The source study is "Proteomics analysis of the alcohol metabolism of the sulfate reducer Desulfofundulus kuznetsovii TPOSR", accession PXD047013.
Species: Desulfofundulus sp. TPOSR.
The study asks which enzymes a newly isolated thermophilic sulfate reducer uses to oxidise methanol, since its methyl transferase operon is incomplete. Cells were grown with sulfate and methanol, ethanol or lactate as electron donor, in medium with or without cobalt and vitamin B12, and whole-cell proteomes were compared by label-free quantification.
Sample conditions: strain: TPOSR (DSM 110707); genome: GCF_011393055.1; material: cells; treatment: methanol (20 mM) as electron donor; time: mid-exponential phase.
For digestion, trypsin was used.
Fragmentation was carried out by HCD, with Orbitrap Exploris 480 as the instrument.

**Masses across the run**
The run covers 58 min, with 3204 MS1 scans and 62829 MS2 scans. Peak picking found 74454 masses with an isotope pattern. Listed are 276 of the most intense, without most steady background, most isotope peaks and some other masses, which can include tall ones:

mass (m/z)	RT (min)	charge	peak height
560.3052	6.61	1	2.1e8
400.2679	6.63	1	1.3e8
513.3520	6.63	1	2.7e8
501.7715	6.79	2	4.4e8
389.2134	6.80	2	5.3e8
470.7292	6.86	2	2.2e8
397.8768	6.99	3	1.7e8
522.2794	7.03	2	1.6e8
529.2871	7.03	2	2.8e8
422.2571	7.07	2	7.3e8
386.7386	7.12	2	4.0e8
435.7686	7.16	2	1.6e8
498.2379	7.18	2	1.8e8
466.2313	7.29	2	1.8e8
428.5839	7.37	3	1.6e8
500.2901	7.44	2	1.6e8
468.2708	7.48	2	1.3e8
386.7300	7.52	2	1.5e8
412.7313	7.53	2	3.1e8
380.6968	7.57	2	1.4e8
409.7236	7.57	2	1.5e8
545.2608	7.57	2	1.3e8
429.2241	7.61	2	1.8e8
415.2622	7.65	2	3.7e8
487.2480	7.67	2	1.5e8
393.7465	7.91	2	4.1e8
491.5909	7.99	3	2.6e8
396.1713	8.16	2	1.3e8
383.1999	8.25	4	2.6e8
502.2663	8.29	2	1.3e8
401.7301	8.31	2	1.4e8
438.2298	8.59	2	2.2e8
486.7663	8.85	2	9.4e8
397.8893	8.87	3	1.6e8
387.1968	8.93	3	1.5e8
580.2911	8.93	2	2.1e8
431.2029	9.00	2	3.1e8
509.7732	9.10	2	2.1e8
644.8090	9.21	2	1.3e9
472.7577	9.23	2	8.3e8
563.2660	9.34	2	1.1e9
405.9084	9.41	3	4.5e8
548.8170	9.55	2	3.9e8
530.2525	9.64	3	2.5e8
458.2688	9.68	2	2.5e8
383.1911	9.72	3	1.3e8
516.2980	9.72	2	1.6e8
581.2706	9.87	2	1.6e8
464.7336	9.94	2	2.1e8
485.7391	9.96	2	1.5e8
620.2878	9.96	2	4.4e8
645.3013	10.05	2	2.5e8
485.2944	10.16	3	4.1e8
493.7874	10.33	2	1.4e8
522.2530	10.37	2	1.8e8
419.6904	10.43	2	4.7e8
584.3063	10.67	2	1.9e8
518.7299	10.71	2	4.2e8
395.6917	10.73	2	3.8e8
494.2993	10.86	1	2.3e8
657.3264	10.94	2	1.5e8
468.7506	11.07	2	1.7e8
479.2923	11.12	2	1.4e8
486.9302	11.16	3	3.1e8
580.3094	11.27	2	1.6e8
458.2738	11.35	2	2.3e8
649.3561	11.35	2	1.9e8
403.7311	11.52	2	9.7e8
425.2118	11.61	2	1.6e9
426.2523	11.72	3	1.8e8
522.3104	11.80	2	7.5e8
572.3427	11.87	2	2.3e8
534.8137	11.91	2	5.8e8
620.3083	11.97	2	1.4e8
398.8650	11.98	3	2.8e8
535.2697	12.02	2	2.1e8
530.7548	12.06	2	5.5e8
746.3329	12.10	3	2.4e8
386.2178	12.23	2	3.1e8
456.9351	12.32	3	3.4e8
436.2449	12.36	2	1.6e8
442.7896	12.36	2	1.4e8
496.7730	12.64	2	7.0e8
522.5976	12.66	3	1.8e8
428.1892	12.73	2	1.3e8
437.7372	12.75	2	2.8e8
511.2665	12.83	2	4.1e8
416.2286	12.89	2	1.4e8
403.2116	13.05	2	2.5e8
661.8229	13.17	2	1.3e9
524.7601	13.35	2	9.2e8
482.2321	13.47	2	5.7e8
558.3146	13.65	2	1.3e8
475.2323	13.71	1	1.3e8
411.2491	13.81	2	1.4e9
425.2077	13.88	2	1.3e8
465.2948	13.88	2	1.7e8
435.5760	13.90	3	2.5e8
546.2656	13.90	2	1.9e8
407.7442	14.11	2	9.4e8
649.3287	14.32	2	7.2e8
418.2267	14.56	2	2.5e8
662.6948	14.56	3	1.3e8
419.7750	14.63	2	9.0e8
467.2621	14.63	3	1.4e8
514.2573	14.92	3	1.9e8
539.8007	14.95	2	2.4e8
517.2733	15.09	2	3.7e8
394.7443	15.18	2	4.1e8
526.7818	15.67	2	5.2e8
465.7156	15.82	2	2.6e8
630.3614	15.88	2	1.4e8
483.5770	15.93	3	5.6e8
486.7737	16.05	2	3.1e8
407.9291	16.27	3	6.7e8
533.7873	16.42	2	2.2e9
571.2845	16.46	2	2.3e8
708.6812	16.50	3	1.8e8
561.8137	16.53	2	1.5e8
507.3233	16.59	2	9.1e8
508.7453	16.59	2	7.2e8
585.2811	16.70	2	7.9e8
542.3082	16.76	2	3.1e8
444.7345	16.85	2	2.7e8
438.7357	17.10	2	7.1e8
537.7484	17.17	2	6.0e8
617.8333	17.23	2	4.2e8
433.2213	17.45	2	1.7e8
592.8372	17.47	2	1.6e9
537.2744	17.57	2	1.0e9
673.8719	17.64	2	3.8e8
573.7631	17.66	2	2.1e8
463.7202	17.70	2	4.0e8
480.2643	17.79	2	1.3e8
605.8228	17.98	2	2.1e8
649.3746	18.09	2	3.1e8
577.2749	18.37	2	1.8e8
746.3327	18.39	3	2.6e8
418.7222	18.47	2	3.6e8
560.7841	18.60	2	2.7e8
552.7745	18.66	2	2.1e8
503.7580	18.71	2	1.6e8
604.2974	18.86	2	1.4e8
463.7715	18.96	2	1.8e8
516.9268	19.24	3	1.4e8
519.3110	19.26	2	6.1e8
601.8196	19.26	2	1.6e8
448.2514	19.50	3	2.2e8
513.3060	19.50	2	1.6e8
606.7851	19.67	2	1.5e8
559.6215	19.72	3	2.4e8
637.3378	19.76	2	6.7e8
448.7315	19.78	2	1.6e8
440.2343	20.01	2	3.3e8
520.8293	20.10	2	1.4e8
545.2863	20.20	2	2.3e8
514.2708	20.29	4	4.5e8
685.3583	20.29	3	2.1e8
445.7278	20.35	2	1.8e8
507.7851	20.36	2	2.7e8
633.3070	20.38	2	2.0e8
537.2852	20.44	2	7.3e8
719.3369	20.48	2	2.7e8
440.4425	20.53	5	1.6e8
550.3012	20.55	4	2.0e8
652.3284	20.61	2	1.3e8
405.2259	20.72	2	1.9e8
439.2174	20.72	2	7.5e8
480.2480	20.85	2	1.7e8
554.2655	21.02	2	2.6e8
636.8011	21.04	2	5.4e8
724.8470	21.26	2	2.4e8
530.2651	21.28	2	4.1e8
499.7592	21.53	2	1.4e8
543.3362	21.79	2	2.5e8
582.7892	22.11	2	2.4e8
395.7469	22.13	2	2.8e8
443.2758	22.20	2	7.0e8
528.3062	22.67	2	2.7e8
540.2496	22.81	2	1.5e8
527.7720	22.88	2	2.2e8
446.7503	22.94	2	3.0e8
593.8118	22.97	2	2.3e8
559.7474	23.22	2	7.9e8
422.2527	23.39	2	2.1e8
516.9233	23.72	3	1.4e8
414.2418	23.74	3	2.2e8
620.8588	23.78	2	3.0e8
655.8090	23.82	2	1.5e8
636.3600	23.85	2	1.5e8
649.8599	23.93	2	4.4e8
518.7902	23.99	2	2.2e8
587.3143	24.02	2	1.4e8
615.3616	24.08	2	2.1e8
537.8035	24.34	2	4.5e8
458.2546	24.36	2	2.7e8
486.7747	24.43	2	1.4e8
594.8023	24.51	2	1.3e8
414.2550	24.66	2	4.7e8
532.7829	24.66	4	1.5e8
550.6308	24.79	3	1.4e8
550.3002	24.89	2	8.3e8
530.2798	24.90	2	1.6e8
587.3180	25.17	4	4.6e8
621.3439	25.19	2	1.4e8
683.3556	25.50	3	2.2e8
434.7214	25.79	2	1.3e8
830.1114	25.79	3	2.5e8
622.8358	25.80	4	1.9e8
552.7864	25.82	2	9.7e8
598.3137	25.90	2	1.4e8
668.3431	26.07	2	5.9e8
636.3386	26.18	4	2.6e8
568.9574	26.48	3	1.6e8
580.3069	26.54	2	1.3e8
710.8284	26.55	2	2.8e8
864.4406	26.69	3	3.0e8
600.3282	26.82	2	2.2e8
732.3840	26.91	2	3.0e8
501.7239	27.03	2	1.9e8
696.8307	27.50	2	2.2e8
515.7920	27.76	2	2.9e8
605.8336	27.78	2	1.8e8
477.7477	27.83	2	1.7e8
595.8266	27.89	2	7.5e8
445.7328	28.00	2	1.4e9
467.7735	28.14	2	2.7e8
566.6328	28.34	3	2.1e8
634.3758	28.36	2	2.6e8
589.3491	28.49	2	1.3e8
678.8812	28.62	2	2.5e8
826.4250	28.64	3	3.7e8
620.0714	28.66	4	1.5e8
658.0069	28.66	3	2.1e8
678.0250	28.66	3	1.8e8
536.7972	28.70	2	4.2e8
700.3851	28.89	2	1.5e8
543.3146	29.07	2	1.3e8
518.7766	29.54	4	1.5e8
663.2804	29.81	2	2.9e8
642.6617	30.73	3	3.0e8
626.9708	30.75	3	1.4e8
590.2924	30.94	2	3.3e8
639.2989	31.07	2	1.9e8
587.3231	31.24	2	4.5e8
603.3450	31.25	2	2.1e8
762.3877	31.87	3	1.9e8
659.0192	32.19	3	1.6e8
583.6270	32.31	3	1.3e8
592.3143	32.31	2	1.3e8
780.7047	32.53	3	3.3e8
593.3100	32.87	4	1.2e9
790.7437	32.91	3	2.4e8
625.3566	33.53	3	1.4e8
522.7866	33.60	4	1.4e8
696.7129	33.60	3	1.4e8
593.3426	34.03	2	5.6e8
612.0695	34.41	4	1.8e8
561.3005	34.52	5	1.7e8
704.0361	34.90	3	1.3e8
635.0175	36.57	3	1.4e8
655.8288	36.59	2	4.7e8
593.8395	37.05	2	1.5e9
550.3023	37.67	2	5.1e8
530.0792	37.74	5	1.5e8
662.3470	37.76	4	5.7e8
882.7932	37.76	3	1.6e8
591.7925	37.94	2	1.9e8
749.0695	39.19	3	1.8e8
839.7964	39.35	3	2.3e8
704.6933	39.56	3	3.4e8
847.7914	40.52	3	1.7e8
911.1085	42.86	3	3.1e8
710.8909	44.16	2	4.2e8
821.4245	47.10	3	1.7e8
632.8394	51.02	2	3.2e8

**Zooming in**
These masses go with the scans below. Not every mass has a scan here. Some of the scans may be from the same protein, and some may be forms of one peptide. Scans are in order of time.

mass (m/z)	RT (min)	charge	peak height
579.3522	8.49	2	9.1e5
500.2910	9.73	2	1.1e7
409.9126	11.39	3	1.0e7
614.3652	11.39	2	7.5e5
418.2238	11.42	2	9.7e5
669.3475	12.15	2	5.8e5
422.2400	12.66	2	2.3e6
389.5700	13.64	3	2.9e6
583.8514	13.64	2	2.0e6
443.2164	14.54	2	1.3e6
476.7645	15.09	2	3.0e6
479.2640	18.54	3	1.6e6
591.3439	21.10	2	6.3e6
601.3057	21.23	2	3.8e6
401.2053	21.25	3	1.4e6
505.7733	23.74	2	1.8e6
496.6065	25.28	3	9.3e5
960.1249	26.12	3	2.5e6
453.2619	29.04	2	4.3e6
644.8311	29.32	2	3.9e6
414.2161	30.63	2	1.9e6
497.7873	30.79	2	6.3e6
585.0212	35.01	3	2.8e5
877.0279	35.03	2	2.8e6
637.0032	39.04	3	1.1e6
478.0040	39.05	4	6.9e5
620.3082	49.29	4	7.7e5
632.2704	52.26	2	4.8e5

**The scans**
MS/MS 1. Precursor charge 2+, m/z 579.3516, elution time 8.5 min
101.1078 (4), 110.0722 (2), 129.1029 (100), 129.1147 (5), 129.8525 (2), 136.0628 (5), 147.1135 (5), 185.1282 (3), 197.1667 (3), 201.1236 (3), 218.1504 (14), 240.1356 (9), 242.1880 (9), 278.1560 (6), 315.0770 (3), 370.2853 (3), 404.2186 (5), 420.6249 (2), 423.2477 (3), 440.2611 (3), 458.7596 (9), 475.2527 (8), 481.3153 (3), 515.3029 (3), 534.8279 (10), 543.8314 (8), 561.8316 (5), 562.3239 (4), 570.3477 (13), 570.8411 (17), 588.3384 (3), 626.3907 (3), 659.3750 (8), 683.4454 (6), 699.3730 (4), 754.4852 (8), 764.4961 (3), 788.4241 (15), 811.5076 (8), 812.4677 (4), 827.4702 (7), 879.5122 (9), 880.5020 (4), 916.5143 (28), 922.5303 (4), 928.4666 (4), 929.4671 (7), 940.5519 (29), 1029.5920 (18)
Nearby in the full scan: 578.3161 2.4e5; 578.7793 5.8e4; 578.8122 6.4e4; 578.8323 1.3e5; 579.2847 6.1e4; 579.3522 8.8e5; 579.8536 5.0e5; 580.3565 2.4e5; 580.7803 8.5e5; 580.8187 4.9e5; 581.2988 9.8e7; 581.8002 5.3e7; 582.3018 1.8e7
Explained peaks:
218.1504	y2
404.2186	y4
475.2527	y5
588.3384	y6
659.3750	y7
788.4241	y8
916.5143	y9
458.7596	y9^2
1029.5920	y10
515.3029	y10^2
242.1880	b2
370.2853	b3
683.4454	b6
754.4852	b7
811.5076	b8
940.5519	b9
534.8279	b10^2
201.1236	y2-17
481.3153	b4-18
922.5303	b9-18
101.1078	a1
570.3477	parent-18^2
570.8411	parent-17^2
185.1282	internal AL
Assignment: KLKEALAGEKA
How sure: 0.99
Not ruled out: none in contention
From: Diadenosine tetraphosphate (Ap4A) hydrolase (SAMN02745219_00190, A0A1M6ALH2, Desulfofundulus thermosubterraneus)

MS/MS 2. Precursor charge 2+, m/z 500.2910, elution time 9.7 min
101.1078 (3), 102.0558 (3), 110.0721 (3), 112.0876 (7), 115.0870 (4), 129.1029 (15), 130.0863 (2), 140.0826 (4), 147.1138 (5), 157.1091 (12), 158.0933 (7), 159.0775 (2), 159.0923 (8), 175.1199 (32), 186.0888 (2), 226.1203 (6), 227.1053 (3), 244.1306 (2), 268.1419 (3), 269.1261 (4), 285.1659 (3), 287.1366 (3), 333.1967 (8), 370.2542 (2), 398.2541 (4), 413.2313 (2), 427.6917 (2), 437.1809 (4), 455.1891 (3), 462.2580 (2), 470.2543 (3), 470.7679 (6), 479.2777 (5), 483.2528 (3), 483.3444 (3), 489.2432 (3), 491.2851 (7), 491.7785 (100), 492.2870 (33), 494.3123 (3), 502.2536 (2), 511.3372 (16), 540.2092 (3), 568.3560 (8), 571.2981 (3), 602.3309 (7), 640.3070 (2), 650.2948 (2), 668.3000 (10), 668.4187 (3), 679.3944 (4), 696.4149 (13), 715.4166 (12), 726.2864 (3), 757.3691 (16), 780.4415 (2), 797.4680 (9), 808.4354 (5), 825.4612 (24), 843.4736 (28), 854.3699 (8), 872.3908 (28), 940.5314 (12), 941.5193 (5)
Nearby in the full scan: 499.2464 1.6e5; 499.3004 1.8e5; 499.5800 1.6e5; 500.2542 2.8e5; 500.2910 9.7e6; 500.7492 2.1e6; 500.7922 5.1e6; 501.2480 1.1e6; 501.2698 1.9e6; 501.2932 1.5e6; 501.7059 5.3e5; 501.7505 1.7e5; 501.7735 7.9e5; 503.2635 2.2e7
Explained peaks:
175.1199	y1
489.2432	y4
602.3309	y5
715.4166	y6
843.4736	y7
285.1659	b2
398.2541	b3
511.3372	b4
568.3560	b5
696.4149	b6
825.4612	b7
413.2313	b7^2
157.1091	y1-18
158.0933	y1-17
287.1366	y2-17
268.1419	b2-17
494.3123	b4-17
679.3944	b6-17
808.4354	b7-17
370.2542	a3
483.3444	a4
668.4187	a6
797.4680	a7
491.2851	parent-18^2
491.7785	parent-17^2
186.0888	internal GQ
102.0558	immonium E
112.0876	immonium R-17
Assignment: RQLLGQER
How sure: 0.99
Not ruled out: none in contention
From: Protein-arginine kinase (mcsB, A0A1M6JZ25, Desulfofundulus thermosubterraneus)

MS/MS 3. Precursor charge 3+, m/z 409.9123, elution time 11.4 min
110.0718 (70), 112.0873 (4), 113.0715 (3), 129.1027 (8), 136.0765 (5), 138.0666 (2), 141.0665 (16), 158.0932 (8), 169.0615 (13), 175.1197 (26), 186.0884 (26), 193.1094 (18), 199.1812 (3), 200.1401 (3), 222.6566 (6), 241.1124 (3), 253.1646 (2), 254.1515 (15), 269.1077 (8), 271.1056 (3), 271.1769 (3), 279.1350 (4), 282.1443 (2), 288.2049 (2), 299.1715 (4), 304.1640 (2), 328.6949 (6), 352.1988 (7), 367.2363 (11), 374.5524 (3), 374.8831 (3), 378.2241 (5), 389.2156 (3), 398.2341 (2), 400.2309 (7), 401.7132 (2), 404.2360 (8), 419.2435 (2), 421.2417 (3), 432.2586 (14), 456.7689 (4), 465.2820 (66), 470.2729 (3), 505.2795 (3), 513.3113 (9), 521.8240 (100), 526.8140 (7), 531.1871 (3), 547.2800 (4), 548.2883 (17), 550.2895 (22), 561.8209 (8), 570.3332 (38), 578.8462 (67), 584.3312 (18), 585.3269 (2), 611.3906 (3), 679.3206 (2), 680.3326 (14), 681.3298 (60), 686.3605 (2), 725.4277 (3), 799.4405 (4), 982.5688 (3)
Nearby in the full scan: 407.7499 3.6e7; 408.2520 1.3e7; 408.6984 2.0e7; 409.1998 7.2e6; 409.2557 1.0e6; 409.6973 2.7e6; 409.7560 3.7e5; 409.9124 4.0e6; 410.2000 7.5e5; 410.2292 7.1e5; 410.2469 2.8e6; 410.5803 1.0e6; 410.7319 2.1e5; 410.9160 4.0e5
Explained peaks:
175.1197	y1
304.1640	y2
432.2586	y3
352.1988	y5^2
465.2820	y7^2
521.8240	y8^2
578.8462	y9^2
186.0884	b2
299.1715	b3
686.3605	y5-17
799.4405	y6-17
400.2309	y6-17^2
456.7689	y7-17^2
513.3113	y8-17^2
570.3332	y9-17^2
169.0615	b2-17
282.1443	b3-17
158.0932	a2
271.1769	a3
404.2360	parent-17^3
112.0873	immonium R-17
Assignment: ANLLLRDKER
How sure: 0.99
Not ruled out: none in contention
From: Maltodextrin phosphorylase (SAMN02745219_00188, A0A1M6AL29, Desulfofundulus thermosubterraneus)

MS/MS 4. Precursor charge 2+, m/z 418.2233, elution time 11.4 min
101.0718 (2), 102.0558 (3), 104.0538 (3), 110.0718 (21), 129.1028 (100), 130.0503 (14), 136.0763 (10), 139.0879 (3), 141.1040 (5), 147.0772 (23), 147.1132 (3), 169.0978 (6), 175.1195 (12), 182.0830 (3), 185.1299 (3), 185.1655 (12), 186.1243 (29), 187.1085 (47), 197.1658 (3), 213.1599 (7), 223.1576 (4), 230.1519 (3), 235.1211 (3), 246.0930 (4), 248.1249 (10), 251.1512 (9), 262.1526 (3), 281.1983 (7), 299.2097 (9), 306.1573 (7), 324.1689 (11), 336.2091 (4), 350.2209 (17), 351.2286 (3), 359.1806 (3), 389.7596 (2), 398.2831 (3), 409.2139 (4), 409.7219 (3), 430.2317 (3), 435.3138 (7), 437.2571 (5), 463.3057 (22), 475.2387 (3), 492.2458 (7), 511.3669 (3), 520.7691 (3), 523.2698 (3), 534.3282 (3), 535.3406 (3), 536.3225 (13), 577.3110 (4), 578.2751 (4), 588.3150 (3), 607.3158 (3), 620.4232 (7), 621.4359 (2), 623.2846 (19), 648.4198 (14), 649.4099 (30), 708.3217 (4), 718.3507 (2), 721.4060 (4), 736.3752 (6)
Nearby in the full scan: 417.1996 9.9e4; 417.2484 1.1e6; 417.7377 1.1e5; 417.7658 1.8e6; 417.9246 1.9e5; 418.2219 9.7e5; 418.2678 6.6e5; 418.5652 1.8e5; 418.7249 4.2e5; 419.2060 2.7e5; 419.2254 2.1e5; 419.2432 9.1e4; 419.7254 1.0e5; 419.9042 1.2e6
Explained peaks:
147.0772	y1
248.1249	y2
492.2458	y4
230.1519	b2
475.2387	b4
588.3150	b5
130.0503	y1-17
359.1806	y6-17^2
409.2139	parent-18^2
101.0718	immonium Q
104.0538	immonium M
Assignment: TKNMLTQ
How sure: 0.55
Not ruled out: anything else, 0.45
From: Uncharacterized protein (SAMN02745219_03191, A0A1M6LMI8, Desulfofundulus thermosubterraneus), if the peptide is right

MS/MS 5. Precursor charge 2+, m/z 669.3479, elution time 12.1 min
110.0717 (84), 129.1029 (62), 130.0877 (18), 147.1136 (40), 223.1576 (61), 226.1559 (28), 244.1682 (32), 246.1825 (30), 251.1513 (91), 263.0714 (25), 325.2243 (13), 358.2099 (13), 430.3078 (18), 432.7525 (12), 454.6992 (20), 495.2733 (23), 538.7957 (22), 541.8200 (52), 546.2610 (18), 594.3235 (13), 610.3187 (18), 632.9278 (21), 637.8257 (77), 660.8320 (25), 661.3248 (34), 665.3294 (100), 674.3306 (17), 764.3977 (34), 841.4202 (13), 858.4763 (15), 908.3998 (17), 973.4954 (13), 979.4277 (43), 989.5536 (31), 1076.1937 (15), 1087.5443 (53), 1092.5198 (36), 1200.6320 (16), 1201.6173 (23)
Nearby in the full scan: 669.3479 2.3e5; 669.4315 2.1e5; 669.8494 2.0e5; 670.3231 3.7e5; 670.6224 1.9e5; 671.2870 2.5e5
Explained peaks:
147.1136	y1
246.1825	y2
430.3078	y4
858.4763	y8
973.4954	y9
1087.5443	y10
1200.6320	y11
251.1513	b2
908.3998	b8
454.6992	b8^2
979.4277	b9
1092.5198	b10
129.1029	y1-18
130.0877	y1-17
223.1576	a2
660.8320	parent-17^2
110.0717	immonium H
Assignment: HLNDQANDALVK
How sure: 0.99
Not ruled out: none in contention
From: Uncharacterized protein (SAMN02745219_03191, A0A1M6LMI8, Desulfofundulus thermosubterraneus)

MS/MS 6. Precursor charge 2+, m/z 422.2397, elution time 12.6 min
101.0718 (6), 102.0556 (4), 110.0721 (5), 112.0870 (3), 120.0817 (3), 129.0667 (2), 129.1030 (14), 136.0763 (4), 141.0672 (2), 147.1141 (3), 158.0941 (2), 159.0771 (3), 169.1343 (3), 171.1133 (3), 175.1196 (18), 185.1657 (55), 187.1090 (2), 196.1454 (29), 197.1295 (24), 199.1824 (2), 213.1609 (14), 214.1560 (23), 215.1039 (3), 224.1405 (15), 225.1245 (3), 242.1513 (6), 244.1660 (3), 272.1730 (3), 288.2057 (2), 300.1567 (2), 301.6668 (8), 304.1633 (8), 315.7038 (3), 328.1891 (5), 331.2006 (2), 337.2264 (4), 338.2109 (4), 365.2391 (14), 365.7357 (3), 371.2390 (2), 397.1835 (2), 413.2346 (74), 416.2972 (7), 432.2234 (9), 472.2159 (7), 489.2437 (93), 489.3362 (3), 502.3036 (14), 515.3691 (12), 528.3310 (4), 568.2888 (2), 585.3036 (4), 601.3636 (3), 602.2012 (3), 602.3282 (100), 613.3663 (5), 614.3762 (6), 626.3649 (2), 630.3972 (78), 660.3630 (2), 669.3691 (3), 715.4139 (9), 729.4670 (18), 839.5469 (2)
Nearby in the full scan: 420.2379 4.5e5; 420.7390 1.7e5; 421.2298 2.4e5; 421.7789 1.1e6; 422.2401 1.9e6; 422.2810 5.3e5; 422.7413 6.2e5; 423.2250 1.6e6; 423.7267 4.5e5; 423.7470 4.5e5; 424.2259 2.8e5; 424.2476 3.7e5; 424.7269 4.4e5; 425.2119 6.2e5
Compared with scan 2, the neutral mass is about 156.10 Da lighter. Shared peaks include that scan's y1, y4, y5 and y6. Shifted by that mass: that scan's b3 to 242.1513 (b2 here).
Explained peaks:
175.1196	y1
304.1633	y2
432.2234	y3
489.2437	y4
602.3282	y5
301.6668	y5^2
715.4139	y6
242.1513	b2
158.0941	y1-17
472.2159	y4-17
585.3036	y5-17
224.1405	b2-18
225.1245	b2-17
337.2264	b3-18
338.2109	b3-17
101.0718	a1
214.1560	a2
413.2346	parent-18^2
171.1133	internal LG
102.0556	immonium E
112.0870	immonium R-17
Assignment: QLLGQER
How sure: 0.99
Not ruled out: none in contention
From: Protein-arginine kinase (mcsB, A0A1M6JZ25, Desulfofundulus thermosubterraneus)

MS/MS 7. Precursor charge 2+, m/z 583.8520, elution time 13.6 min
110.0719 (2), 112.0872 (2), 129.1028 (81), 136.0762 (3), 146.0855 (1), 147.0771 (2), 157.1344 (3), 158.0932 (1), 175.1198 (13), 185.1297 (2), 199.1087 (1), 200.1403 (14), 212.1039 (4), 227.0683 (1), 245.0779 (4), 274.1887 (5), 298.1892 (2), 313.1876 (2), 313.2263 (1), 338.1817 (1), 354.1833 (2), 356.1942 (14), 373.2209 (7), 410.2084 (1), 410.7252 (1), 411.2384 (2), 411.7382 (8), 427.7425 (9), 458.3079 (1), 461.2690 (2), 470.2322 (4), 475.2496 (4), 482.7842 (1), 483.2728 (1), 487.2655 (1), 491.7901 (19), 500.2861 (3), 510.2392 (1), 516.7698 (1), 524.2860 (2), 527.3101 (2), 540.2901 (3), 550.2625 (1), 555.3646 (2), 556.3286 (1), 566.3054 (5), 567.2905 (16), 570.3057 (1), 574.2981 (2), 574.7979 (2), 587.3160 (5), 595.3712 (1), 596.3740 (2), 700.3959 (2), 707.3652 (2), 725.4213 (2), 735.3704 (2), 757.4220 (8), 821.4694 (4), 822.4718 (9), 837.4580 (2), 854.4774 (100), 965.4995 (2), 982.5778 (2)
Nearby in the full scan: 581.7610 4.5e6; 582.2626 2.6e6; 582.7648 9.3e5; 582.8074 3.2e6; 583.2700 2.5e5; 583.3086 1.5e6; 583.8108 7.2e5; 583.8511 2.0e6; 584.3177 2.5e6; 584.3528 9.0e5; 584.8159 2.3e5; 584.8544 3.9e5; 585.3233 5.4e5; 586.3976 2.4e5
Explained peaks:
175.1198	y1
274.1887	y2
500.2861	y4
587.3160	y5
700.3959	y6
757.4220	y7
854.4774	y8
427.7425	y8^2
982.5778	y9
491.7901	y9^2
527.3101	y10^2
185.1297	b2
313.2263	b3
158.0932	y1-17
837.4580	y8-17
482.7842	y9-18^2
483.2728	y9-17^2
157.1344	a2
200.1403	internal AK
112.0872	immonium R-17
Assignment: LAKPGLSPEVR
How sure: 0.99
Not ruled out: none in contention
From: MotA/TolQ/ExbB proton channel family protein (GFC01_06540, A0A6N7IS20, Desulfofundulus thermobenzoicus)

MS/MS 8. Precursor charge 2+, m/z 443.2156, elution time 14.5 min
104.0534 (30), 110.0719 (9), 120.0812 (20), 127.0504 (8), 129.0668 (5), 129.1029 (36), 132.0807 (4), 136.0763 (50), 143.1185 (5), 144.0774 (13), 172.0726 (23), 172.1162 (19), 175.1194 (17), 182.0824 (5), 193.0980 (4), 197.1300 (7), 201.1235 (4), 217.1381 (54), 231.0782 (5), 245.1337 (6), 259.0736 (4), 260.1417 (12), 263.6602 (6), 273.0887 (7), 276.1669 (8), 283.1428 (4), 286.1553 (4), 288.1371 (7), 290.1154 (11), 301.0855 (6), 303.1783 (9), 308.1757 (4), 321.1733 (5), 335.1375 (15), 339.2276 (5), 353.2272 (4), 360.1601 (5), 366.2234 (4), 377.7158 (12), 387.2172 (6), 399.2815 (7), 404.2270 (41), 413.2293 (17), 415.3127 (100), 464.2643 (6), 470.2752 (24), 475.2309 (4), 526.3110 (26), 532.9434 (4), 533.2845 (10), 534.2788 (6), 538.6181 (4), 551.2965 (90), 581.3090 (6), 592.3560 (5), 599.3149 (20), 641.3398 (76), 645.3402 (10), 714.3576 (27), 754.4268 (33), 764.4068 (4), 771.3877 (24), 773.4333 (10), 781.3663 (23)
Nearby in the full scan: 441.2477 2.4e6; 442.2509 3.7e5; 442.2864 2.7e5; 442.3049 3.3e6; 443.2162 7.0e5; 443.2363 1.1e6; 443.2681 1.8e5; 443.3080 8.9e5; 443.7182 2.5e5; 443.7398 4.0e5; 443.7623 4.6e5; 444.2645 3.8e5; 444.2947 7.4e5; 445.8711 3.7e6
Explained peaks:
175.1194	y1
303.1783	y2
404.2270	y3
551.2965	y4
714.3576	y5
771.3877	y6
172.0726	b2
335.1375	b3
286.1553	y2-17
533.2845	y4-18
144.0774	a2
120.0812	immonium F
136.0763	immonium Y
Assignment: NGYFTQR
How sure: 0.99
Not ruled out: none in contention
From: Maltodextrin phosphorylase (SAMN02745219_00188, A0A1M6AL29, Desulfofundulus thermosubterraneus)

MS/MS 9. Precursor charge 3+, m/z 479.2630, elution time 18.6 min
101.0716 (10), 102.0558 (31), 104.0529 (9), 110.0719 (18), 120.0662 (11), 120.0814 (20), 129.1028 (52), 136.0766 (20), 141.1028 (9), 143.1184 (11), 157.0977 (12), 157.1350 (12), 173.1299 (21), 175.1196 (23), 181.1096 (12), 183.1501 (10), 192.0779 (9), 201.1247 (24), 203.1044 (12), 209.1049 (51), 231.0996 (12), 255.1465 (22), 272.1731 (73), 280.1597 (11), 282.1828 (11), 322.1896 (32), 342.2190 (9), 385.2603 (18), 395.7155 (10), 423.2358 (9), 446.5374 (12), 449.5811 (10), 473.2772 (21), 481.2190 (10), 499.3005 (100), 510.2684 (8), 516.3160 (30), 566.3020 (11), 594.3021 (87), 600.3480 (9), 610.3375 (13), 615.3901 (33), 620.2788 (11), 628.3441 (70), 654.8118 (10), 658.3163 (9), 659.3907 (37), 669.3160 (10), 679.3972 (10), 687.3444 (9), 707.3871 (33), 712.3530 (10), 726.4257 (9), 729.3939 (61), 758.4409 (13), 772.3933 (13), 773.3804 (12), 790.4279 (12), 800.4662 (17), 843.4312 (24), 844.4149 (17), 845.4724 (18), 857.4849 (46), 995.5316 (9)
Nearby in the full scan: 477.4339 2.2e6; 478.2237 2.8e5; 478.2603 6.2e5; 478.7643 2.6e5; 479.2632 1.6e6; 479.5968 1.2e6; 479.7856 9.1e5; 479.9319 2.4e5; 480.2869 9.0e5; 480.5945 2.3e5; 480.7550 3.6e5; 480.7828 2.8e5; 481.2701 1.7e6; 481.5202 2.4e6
Explained peaks:
175.1196	y1
272.1731	y2
385.2603	y3
499.3005	y4
628.3441	y5
729.3939	y6
209.1049	b2
322.1896	b3
423.2358	b4
594.3021	b7
707.3871	b8
255.1465	y2-17
610.3375	y5-18
995.5316	y10-18
790.4279	b9-18
395.7155	b9-18^2
181.1096	a2
203.1044	internal TE-28
231.0996	internal TE
102.0558	immonium E
110.0719	immonium H
Assignment: AHITGGGLTENIPR
How sure: 0.99
Not ruled out: none in contention
From: Phosphoribosylformylglycinamidine cyclo-ligase (purM, A0A1M6IVA6, Desulfofundulus thermosubterraneus)

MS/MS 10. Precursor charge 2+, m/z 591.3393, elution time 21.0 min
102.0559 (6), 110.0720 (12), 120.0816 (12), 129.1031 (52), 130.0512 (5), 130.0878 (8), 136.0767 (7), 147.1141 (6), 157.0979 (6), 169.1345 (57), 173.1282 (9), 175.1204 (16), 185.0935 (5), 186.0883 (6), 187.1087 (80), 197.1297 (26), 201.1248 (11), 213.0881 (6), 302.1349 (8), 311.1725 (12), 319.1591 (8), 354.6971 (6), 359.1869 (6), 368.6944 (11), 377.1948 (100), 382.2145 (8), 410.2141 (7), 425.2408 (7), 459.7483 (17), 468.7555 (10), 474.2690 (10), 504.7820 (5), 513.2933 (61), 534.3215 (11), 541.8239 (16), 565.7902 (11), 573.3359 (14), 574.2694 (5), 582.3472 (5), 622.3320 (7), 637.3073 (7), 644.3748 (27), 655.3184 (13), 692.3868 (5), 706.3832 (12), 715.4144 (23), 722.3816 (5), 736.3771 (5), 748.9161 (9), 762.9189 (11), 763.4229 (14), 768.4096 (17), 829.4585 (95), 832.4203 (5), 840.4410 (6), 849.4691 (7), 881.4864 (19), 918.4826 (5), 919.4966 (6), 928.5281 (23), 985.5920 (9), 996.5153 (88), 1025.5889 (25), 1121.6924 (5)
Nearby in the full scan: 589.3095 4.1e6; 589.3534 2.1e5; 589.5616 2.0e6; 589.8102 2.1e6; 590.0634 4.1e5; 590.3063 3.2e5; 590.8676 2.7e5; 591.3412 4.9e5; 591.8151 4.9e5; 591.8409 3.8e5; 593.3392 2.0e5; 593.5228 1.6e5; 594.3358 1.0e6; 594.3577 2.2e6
Explained peaks:
175.1204	y1
474.2690	y4
573.3359	y5
644.3748	y6
715.4144	y7
829.4585	y8
928.5281	y9
1025.5889	y10
513.2933	y10^2
157.0979	b2
504.7820	y10-17^2
129.1031	a2
311.1725	internal PVN
102.0559	immonium E
Assignment: GVPVNAAVEAVR
How sure: 0.99
Not ruled out: none in contention
From: Maltodextrin phosphorylase (SAMN02745219_00188, A0A1M6AL29, Desulfofundulus thermosubterraneus)

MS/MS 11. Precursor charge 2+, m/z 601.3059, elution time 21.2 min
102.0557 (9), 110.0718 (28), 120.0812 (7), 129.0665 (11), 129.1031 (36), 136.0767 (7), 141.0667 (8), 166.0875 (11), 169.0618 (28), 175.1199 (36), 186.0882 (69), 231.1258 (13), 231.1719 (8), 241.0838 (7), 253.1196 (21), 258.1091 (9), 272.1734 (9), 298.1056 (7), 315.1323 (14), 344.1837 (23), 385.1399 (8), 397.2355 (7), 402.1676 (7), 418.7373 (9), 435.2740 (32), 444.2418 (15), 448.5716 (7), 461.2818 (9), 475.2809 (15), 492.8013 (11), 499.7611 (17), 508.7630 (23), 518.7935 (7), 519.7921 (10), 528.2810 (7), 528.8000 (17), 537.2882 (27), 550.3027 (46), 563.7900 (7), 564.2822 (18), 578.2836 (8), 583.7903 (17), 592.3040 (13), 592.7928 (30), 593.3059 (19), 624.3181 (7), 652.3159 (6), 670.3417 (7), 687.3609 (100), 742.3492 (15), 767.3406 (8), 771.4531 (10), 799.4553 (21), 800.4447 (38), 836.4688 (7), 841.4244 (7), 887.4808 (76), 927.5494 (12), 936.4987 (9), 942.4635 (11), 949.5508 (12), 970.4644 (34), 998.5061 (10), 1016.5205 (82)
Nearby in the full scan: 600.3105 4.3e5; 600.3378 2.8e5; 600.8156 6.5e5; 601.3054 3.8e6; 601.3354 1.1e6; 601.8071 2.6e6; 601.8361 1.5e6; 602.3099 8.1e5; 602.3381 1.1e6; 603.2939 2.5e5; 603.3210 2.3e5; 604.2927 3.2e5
Explained peaks:
175.1199	y1
435.2740	y3
550.3027	y4
687.3609	y5
344.1837	y5^2
800.4447	y6
887.4808	y7
444.2418	y7^2
1016.5205	y8
508.7630	y8^2
186.0882	b2
315.1323	b3
402.1676	b4
652.3159	b6
767.3406	b7
670.3417	y5-17
998.5061	y8-18
499.7611	y8-18^2
563.7900	y9-18^2
564.2822	y9-17^2
169.0618	b2-17
298.1056	b3-17
385.1399	b4-17
592.3040	parent-18^2
592.7928	parent-17^2
258.1091	internal QE
102.0557	immonium E
110.0718	immonium H
120.0812	immonium F
Assignment: GQESLHDFIR
How sure: 0.99
Not ruled out: none in contention
From: Uncharacterized protein (SAMN02745219_03191, A0A1M6LMI8, Desulfofundulus thermosubterraneus)

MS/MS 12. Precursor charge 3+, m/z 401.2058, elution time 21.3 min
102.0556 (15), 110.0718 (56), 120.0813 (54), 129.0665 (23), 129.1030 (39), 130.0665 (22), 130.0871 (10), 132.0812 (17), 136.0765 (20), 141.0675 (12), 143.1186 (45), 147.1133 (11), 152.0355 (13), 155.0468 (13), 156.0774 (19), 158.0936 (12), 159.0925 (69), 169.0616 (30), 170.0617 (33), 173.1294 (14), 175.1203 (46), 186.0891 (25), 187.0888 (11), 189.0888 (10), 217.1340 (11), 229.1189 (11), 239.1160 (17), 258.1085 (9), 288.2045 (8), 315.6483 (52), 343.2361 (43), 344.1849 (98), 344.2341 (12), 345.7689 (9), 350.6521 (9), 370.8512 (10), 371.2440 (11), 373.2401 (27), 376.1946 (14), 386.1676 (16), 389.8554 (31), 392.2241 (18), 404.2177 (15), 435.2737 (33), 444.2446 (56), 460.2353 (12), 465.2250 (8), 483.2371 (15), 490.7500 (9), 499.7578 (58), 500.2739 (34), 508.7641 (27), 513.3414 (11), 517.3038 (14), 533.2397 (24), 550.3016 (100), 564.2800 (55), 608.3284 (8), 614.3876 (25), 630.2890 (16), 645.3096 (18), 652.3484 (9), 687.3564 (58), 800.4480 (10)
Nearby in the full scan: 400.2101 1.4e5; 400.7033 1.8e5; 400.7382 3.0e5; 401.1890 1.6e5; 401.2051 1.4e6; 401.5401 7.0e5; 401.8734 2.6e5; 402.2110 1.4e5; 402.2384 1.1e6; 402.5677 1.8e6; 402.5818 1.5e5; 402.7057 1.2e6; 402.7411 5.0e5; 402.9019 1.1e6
Same neutral mass as scan 11, in a different charge state and at about the same time. The peaks in common include that scan's y1, y3, y4, y5, y5^2, y6, y7^2 and y8^2.
Explained peaks:
175.1203	y1
288.2045	y2
435.2737	y3
550.3016	y4
687.3564	y5
344.1849	y5^2
800.4480	y6
444.2446	y7^2
508.7641	y8^2
186.0891	b2
499.7578	y8-18^2
564.2800	y9-17^2
169.0616	b2-17
158.0936	a2
258.1085	internal QE
102.0556	immonium E
110.0718	immonium H
120.0813	immonium F
Assignment: GQESLHDFIR
How sure: 0.99
Not ruled out: none in contention
From: Uncharacterized protein (SAMN02745219_03191, A0A1M6LMI8, Desulfofundulus thermosubterraneus)

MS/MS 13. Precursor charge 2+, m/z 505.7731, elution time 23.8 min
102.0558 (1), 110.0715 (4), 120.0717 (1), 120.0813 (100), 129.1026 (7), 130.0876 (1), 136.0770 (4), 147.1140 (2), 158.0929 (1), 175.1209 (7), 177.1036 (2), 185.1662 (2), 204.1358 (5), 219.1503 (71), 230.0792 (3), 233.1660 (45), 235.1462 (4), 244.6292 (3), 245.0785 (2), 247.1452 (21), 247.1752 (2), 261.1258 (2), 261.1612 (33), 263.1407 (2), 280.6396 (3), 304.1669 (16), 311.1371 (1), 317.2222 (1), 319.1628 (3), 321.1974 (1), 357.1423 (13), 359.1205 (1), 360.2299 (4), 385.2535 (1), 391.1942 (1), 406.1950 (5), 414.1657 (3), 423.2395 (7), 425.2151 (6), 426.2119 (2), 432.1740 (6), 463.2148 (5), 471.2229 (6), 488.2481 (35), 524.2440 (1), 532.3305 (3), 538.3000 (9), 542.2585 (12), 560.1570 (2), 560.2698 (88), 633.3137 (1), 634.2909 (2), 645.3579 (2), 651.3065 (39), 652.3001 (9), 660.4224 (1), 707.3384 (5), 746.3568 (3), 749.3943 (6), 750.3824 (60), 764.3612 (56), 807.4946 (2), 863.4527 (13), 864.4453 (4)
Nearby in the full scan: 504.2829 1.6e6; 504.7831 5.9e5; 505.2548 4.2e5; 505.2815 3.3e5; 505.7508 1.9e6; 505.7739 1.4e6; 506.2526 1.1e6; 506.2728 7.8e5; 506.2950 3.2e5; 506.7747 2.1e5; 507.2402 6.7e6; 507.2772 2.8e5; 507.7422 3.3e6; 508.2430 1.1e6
Explained peaks:
175.1209	y1
304.1669	y2
391.1942	y3
488.2481	y4
244.6292	y4^2
651.3065	y5
750.3824	y6
863.4527	y7
261.1612	b2
360.2299	b3
158.0929	y1-17
471.2229	y4-17
633.3137	y5-18
634.2909	y5-17
423.2395	y7-18^2
233.1660	a2
235.1462	internal VY-28
261.1258	internal YP
263.1407	internal VY
102.0558	immonium E
120.0813	immonium F
136.0770	immonium Y
Assignment: FLVYPSER
How sure: 0.99
Not ruled out: none in contention
From: Uncharacterized protein YPO0396 (SAMN02745219_02383, A0A1M6INZ1, Desulfofundulus thermosubterraneus)

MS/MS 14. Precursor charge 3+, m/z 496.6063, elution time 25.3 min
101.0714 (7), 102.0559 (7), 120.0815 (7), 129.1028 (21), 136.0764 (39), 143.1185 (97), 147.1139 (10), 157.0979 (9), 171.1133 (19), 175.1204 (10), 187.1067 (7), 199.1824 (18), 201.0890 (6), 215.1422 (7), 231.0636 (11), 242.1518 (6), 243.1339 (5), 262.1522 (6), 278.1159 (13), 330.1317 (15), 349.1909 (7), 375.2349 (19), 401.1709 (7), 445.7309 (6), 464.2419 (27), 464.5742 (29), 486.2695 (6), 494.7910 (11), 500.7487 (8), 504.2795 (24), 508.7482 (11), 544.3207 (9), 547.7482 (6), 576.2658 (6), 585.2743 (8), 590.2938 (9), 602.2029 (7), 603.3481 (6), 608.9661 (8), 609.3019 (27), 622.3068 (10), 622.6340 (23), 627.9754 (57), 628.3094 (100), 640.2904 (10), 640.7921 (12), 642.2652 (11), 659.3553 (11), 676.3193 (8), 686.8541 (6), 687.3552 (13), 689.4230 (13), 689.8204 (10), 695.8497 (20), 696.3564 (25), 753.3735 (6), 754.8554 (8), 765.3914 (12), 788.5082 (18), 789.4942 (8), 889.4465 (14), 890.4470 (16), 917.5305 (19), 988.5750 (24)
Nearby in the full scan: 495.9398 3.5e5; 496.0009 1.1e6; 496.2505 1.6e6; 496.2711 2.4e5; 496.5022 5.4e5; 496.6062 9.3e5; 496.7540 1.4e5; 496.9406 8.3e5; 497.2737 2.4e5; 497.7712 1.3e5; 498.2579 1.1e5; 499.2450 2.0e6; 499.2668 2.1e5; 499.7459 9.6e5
Explained peaks:
147.1139	y1
689.4230	y6
788.5082	y7
917.5305	y8
988.5750	y9
494.7910	y9^2
544.3207	y10^2
659.3553	y12^2
171.1133	b2
401.1709	b4
129.1028	y1-18
486.2695	y9-17^2
143.1185	a2
330.1317	internal DDV
102.0559	immonium E
Assignment: GLDDVAEVDSKLVK
How sure: 0.90
Not ruled out: none in contention
From: TRAM domain-containing protein (GFC01_06795, A0A6N7IS78, Desulfofundulus thermobenzoicus)

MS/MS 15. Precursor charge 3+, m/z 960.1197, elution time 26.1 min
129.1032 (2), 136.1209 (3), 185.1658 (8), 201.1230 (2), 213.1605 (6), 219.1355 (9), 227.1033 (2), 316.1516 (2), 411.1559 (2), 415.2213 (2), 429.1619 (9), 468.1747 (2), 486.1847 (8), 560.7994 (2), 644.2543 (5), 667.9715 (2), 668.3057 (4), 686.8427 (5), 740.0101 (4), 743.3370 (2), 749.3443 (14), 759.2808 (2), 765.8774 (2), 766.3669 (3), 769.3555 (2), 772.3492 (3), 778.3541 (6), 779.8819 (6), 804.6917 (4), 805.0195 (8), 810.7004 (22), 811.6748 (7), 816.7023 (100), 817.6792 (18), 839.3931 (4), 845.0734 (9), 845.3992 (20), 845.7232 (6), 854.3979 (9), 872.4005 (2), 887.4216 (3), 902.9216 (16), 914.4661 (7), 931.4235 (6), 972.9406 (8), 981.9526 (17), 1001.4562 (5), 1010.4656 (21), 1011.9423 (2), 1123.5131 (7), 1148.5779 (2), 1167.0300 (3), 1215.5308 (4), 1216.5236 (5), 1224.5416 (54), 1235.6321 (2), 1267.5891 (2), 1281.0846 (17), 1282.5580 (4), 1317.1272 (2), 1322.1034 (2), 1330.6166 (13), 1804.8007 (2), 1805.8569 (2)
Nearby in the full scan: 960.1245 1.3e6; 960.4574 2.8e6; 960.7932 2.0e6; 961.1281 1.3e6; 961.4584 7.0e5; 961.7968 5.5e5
Explained peaks:
219.1355	y2
201.1230	b2
914.4661	b8
1148.5779	b10
1235.6321	b11
686.8427	b12^2
779.8819	b13^2
845.3992	b14^2
1804.8007	b15
902.9216	b15^2
931.4235	b16^2
981.9526	b17^2
1010.4656	b18^2
1123.5131	b20^2
1167.0300	b21^2
1224.5416	b22^2
1281.0846	b23^2
1330.6166	b24^2
972.9406	b17-18^2
1001.4562	b18-18^2
1215.5308	b22-18^2
1322.1034	b24-17^2
185.1658	internal IV-28
213.1605	internal IV
227.1033	internal PE
316.1516	internal SDI
415.2213	internal SDIV
429.1619	internal PESD
Assignment: SIRETVNNPHSHWMDGTGPESDIVIS
How sure: 0.99
Not ruled out: none in contention
From: Protein-arginine kinase (mcsB, A0A1M6JZ25, Desulfofundulus thermosubterraneus)

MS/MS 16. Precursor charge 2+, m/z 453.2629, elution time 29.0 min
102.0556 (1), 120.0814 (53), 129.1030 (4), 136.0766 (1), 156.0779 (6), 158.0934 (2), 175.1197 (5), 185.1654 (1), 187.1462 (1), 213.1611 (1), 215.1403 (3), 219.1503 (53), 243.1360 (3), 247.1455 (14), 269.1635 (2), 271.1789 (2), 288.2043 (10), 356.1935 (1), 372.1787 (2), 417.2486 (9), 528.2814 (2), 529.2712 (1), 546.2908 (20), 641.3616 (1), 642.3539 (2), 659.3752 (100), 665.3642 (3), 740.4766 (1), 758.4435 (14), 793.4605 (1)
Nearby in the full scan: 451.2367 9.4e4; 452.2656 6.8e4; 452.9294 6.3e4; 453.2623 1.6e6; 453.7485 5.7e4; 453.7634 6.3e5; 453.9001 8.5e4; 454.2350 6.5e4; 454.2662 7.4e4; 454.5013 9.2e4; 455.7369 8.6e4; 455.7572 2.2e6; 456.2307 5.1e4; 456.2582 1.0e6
Explained peaks:
175.1197	y1
288.2043	y2
417.2486	y3
546.2908	y4
659.3752	y5
758.4435	y6
247.1455	b2
158.0934	y1-17
271.1789	y2-17
528.2814	y4-18
641.3616	y5-18
642.3539	y5-17
219.1503	a2
185.1654	internal VL-28
213.1611	internal VL
215.1403	internal LE-28
243.1360	internal LE
372.1787	internal LEE
102.0556	immonium E
120.0814	immonium F
Assignment: FVLEELR
How sure: 0.99
Not ruled out: none in contention
From: TRAM domain-containing protein (GFC01_06795, A0A6N7IS78, Desulfofundulus thermobenzoicus)

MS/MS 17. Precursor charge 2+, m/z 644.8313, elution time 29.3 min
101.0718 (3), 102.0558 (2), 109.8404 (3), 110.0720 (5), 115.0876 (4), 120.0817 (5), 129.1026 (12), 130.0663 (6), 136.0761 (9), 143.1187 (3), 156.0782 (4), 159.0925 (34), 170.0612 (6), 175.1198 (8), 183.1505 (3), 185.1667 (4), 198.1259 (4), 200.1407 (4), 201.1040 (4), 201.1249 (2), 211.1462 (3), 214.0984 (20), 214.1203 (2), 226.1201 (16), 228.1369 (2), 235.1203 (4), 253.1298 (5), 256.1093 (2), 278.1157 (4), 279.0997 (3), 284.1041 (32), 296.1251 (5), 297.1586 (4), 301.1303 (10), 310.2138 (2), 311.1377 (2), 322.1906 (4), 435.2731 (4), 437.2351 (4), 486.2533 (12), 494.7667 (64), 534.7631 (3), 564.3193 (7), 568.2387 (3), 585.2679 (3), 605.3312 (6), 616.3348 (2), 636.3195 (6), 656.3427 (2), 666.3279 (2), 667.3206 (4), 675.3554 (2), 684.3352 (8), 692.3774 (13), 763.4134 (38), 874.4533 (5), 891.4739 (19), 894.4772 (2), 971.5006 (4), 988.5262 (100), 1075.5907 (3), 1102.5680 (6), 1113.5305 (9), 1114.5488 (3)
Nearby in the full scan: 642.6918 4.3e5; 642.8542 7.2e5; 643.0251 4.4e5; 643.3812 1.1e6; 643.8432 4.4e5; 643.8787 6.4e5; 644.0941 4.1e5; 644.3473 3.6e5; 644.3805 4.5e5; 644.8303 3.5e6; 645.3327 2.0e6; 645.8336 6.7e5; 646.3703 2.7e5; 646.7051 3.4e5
Explained peaks:
175.1198	y1
322.1906	y2
435.2731	y3
564.3193	y4
692.3774	y5
763.4134	y6
891.4739	y7
988.5262	y8
494.7667	y8^2
1102.5680	y9
301.1303	b2
675.3554	y5-17
874.4533	y7-17
437.2351	y7-18^2
971.5006	y8-17
486.2533	y8-17^2
284.1041	b2-17
636.3195	parent-17^2
198.1259	internal PQ-28
226.1201	internal PQ
297.1586	internal PQA
101.0718	immonium Q
102.0558	immonium E
120.0817	immonium F
159.0925	immonium W
Assignment: WNPQAQELFR
How sure: 0.99
Not ruled out: none in contention
From: Maltodextrin phosphorylase (SAMN02745219_00188, A0A1M6AL29, Desulfofundulus thermosubterraneus)

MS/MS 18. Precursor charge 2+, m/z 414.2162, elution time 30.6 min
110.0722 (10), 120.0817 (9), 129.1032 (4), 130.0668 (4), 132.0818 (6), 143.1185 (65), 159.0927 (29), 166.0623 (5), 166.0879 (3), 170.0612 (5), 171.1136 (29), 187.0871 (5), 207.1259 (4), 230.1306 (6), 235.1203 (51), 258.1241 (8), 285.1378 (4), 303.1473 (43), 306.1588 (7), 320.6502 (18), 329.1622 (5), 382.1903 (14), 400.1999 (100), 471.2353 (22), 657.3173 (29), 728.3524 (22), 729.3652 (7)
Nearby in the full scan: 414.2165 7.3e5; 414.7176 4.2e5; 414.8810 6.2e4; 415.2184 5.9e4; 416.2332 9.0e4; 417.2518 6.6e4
Explained peaks:
166.0879	y1
303.1473	y2
400.1999	y3
471.2353	y4
657.3173	y5
329.1622	y5^2
728.3524	y6
171.1136	b2
285.1378	y2-18
382.1903	y3-18
143.1185	a2
207.1259	internal PH-28
230.1306	internal AW-28
235.1203	internal PH
258.1241	internal AW
306.1588	internal APH
110.0722	immonium H
120.0817	immonium F
159.0927	immonium W
Assignment: VAWAPHF
How sure: 0.99
Not ruled out: none in contention
From: Maltodextrin phosphorylase (SAMN02745219_00188, A0A1M6AL29, Desulfofundulus thermosubterraneus)

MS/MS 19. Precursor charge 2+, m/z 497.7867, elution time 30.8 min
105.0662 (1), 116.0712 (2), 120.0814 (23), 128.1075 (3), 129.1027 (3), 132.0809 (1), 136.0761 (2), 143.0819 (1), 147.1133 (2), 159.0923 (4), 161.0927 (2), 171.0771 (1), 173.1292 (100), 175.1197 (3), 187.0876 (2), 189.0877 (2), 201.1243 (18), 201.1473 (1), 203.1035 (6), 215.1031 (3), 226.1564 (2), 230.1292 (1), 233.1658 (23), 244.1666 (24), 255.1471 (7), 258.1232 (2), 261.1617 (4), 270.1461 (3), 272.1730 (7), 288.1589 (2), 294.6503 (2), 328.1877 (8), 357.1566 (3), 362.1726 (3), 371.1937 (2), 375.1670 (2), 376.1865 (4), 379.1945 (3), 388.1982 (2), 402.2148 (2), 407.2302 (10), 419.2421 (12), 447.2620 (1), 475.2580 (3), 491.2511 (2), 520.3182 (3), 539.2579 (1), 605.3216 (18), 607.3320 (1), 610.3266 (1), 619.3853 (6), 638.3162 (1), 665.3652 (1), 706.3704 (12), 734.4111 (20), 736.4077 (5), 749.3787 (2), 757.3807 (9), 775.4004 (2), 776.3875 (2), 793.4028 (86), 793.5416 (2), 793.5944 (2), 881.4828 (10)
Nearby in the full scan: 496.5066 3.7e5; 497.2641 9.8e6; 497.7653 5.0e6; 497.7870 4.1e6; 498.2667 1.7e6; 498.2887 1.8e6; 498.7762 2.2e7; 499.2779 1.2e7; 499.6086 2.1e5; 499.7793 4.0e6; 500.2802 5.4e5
Explained peaks:
147.1133	y1
244.1666	y2
407.2302	y3
520.3182	y4
619.3853	y5
734.4111	y6
881.4828	y7
261.1617	b2
376.1865	b3
475.2580	b4
129.1027	y1-18
226.1564	y2-18
233.1658	a2
447.2620	a4
328.1877	internal DVI
362.1726	internal FDV
491.2511	internal DVIY
120.0814	immonium F
136.0761	immonium Y
Assignment: LFDVIYPK
How sure: 0.99
Not ruled out: none in contention
From: Uncharacterized protein (SAMN02745219_03191, A0A1M6LMI8, Desulfofundulus thermosubterraneus)

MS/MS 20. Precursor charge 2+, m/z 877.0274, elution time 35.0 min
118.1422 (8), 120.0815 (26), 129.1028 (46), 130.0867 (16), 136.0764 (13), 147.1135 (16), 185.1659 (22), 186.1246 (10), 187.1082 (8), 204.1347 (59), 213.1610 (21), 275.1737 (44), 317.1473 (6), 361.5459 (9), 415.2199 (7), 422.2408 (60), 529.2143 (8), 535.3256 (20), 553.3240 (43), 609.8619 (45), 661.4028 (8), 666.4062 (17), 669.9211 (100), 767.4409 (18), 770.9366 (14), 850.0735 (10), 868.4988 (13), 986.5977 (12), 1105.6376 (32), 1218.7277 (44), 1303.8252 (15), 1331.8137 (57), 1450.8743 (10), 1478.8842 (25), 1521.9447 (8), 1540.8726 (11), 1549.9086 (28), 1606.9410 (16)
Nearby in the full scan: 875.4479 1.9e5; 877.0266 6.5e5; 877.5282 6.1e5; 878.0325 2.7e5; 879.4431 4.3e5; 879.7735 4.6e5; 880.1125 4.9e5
Explained peaks:
147.1135	y1
204.1347	y2
275.1737	y3
422.2408	y4
535.3256	y5
986.5977	y9
669.9211	y12^2
1540.8726	y14
770.9366	y14^2
213.1610	b2
415.2199	b4
767.4409	b7
1105.6376	b10
553.3240	b10^2
1218.7277	b11
609.8619	b11^2
1331.8137	b12
666.4062	b12^2
1478.8842	b13
1549.9086	b14
1606.9410	b15
129.1028	y1-18
130.0867	y1-17
186.1246	y2-18
187.1082	y2-17
661.4028	y12-17^2
185.1659	a2
1450.8743	a13
868.4988	parent-17^2
120.0815	immonium F
Assignment: LVSDPVRPIQIIFAGK
How sure: 0.99
Not ruled out: none in contention
From: Maltodextrin phosphorylase (SAMN02745219_00188, A0A1M6AL29, Desulfofundulus thermosubterraneus)

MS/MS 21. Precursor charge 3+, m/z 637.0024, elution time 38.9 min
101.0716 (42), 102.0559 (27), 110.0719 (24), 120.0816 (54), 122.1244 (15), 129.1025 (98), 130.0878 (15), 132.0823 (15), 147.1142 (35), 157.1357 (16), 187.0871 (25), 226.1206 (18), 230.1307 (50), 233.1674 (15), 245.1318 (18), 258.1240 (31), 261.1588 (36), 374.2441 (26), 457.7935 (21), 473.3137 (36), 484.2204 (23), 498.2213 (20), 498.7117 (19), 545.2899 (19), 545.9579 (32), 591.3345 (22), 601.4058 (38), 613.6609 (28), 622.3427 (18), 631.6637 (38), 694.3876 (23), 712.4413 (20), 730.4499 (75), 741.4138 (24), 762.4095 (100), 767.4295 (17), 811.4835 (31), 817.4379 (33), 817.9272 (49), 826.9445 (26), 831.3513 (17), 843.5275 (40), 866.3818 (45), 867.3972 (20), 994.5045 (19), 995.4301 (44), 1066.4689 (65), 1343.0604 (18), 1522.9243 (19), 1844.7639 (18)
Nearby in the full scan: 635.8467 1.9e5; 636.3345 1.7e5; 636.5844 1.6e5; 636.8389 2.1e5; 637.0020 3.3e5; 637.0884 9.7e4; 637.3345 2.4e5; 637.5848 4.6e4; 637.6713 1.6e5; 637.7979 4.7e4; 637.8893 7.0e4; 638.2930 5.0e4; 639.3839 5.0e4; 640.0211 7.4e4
Explained peaks:
147.1142	y1
261.1588	y2
374.2441	y3
473.3137	y4
601.4058	y5
730.4499	y6
843.5275	y7
457.7935	y8^2
762.4095	y13^2
258.1240	b2
866.3818	b7
995.4301	b8
498.2213	b8^2
1066.4689	b9
129.1025	y1-18
130.0878	y1-17
712.4413	y6-18
817.4379	y14-18^2
817.9272	y14-17^2
230.1307	a2
101.0716	immonium Q
102.0559	immonium E
110.0719	immonium H
Assignment: AWQHEVDEALEKVLNK
How sure: 0.99
Not ruled out: none in contention
From: Uncharacterized protein (SAMN02745219_03191, A0A1M6LMI8, Desulfofundulus thermosubterraneus)

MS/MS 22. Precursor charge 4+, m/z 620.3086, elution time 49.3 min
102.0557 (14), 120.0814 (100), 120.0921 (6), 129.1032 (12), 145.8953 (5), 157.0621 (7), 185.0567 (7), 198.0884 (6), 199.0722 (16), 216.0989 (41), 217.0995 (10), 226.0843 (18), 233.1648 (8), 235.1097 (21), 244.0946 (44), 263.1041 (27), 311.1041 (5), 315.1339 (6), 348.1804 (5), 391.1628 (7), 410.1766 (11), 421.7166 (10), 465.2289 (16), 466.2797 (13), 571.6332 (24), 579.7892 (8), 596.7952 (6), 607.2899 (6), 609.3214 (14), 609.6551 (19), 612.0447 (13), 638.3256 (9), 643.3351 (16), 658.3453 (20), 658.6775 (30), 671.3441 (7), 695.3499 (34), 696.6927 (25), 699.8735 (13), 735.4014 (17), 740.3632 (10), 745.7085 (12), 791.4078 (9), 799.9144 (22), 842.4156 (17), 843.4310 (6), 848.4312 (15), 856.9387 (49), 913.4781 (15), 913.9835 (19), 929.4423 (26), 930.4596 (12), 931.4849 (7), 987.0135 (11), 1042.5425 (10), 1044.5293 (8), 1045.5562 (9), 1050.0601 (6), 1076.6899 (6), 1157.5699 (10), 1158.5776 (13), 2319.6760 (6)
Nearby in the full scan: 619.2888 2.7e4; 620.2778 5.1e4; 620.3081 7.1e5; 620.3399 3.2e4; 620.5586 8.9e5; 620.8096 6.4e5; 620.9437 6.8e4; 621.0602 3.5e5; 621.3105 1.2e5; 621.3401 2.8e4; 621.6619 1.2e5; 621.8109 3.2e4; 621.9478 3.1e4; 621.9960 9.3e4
Explained peaks:
466.2797	y3
638.3256	y5
695.3499	y6
348.1804	y6^2
842.4156	y7
421.7166	y7^2
929.4423	y8
465.2289	y8^2
1042.5425	y9
1157.5699	y10
643.3351	y11^2
699.8735	y12^2
735.4014	y13^2
799.9144	y14^2
856.9387	y15^2
571.6332	y15^3
913.4781	y16^2
609.3214	y16^3
987.0135	y17^2
658.3453	y17^3
1044.5293	y18^2
696.6927	y18^3
745.7085	y19^3
244.0946	b2
391.1628	b3
791.4078	y14-17^2
848.4312	y15-17^2
226.0843	b2-18
216.0989	a2
217.0995	internal SF-18
235.1097	internal SF
263.1041	internal FD
315.1339	internal NEA
102.0557	immonium E
120.0814	immonium F
609.6551	y16^3 13C
658.6775	y17^3 13C
913.9835	y16^2 13C
1158.5776	y10 13C
Assignment: NEFDFLNEALKDISFGGDKYR
How sure: 0.99
Not ruled out: none in contention
From: Uncharacterized protein YPO0396 (SAMN02745219_02383, A0A1M6INZ1, Desulfofundulus thermosubterraneus)

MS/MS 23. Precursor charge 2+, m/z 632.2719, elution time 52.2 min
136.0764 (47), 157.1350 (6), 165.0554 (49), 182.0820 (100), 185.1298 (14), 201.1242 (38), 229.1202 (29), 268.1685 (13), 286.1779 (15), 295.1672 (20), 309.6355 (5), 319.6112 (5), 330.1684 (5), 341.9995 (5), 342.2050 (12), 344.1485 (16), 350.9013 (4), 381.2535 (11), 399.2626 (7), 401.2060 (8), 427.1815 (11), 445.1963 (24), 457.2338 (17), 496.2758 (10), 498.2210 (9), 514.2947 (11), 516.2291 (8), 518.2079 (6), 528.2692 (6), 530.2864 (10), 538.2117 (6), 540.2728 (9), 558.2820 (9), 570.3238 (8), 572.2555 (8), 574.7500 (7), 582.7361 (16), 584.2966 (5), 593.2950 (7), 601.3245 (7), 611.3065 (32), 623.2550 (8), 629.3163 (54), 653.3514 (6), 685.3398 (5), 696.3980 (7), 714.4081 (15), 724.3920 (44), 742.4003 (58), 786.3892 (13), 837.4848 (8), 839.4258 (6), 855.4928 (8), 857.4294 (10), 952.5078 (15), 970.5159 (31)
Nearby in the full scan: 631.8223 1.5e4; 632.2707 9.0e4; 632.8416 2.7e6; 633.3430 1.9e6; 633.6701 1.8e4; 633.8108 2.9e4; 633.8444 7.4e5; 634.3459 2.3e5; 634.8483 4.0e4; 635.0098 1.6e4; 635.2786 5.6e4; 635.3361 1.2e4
Explained peaks: no ion series assigned
Assignment: none found

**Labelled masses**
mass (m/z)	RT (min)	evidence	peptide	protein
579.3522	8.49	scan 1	KLKEALAGEKA	Diadenosine tetraphosphate (Ap4A) hydrolase (A0A1M6ALH2)
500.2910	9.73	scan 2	RQLLGQER	mcsB
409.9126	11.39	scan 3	ANLLLRDKER	Maltodextrin phosphorylase (A0A1M6AL29)
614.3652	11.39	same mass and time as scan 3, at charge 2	ANLLLRDKER	Maltodextrin phosphorylase (A0A1M6AL29)
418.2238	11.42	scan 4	TKNMLTQ (uncertain)	Uncharacterized protein (A0A1M6LMI8), if the peptide is right
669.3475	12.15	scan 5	HLNDQANDALVK	Uncharacterized protein (A0A1M6LMI8)
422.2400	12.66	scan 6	QLLGQER	mcsB
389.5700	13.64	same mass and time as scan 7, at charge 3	LAKPGLSPEVR	MotA/TolQ/ExbB proton channel family protein (A0A6N7IS20)
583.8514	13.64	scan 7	LAKPGLSPEVR	MotA/TolQ/ExbB proton channel family protein (A0A6N7IS20)
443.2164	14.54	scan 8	NGYFTQR	Maltodextrin phosphorylase (A0A1M6AL29)
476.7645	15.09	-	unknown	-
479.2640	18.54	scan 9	AHITGGGLTENIPR	purM
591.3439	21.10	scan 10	GVPVNAAVEAVR	Maltodextrin phosphorylase (A0A1M6AL29)
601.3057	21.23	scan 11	GQESLHDFIR	Uncharacterized protein (A0A1M6LMI8)
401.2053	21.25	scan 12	GQESLHDFIR	Uncharacterized protein (A0A1M6LMI8)
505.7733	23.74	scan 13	FLVYPSER	Uncharacterized protein YPO0396 (A0A1M6INZ1)
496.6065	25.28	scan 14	GLDDVAEVDSKLVK	TRAM domain-containing protein (A0A6N7IS78)
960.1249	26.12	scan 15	SIRETVNNPHSHWMDGTGPESDIVIS	mcsB
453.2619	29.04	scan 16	FVLEELR	TRAM domain-containing protein (A0A6N7IS78)
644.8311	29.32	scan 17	WNPQAQELFR	Maltodextrin phosphorylase (A0A1M6AL29)
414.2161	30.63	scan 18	VAWAPHF	Maltodextrin phosphorylase (A0A1M6AL29)
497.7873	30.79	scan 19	LFDVIYPK	Uncharacterized protein (A0A1M6LMI8)
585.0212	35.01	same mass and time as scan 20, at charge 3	LVSDPVRPIQIIFAGK	Maltodextrin phosphorylase (A0A1M6AL29)
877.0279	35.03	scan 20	LVSDPVRPIQIIFAGK	Maltodextrin phosphorylase (A0A1M6AL29)
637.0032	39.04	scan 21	AWQHEVDEALEKVLNK	Uncharacterized protein (A0A1M6LMI8)
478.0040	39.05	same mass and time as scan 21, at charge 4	AWQHEVDEALEKVLNK	Uncharacterized protein (A0A1M6LMI8)
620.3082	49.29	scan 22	NEFDFLNEALKDISFGGDKYR	Uncharacterized protein YPO0396 (A0A1M6INZ1)
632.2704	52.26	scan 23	unknown	-

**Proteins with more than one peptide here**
- Scans 2, 6 and 15: 3 peptides of Protein-arginine kinase (mcsB, A0A1M6JZ25, Desulfofundulus thermosubterraneus). These scans cover residues 2-27 and 247-254 of its 357 residues.
- Scans 3, 8, 10, 17, 18 and 20: 6 peptides of Maltodextrin phosphorylase (SAMN02745219_00188, A0A1M6AL29, Desulfofundulus thermosubterraneus). These scans cover residues 31-40, 155-161, 294-305, 509-518, 522-537 and 861-867 of its 867 residues.
- Scans 5, 11, 12, 19 and 21: 4 peptides of Uncharacterized protein (SAMN02745219_03191, A0A1M6LMI8, Desulfofundulus thermosubterraneus). These scans cover residues 246-255, 787-794, 1014-1025 and 1028-1043 of its 1442 residues. Scan 4 may belong here too.
- Scans 13 and 22: 2 peptides of Uncharacterized protein YPO0396 (SAMN02745219_02383, A0A1M6INZ1, Desulfofundulus thermosubterraneus). These scans cover residues 900-928 of its 1128 residues.
- Scans 14 and 16: 2 peptides of TRAM domain-containing protein (GFC01_06795, A0A6N7IS78, Desulfofundulus thermobenzoicus). These scans cover residues 196-202 and 242-255 of its 379 residues.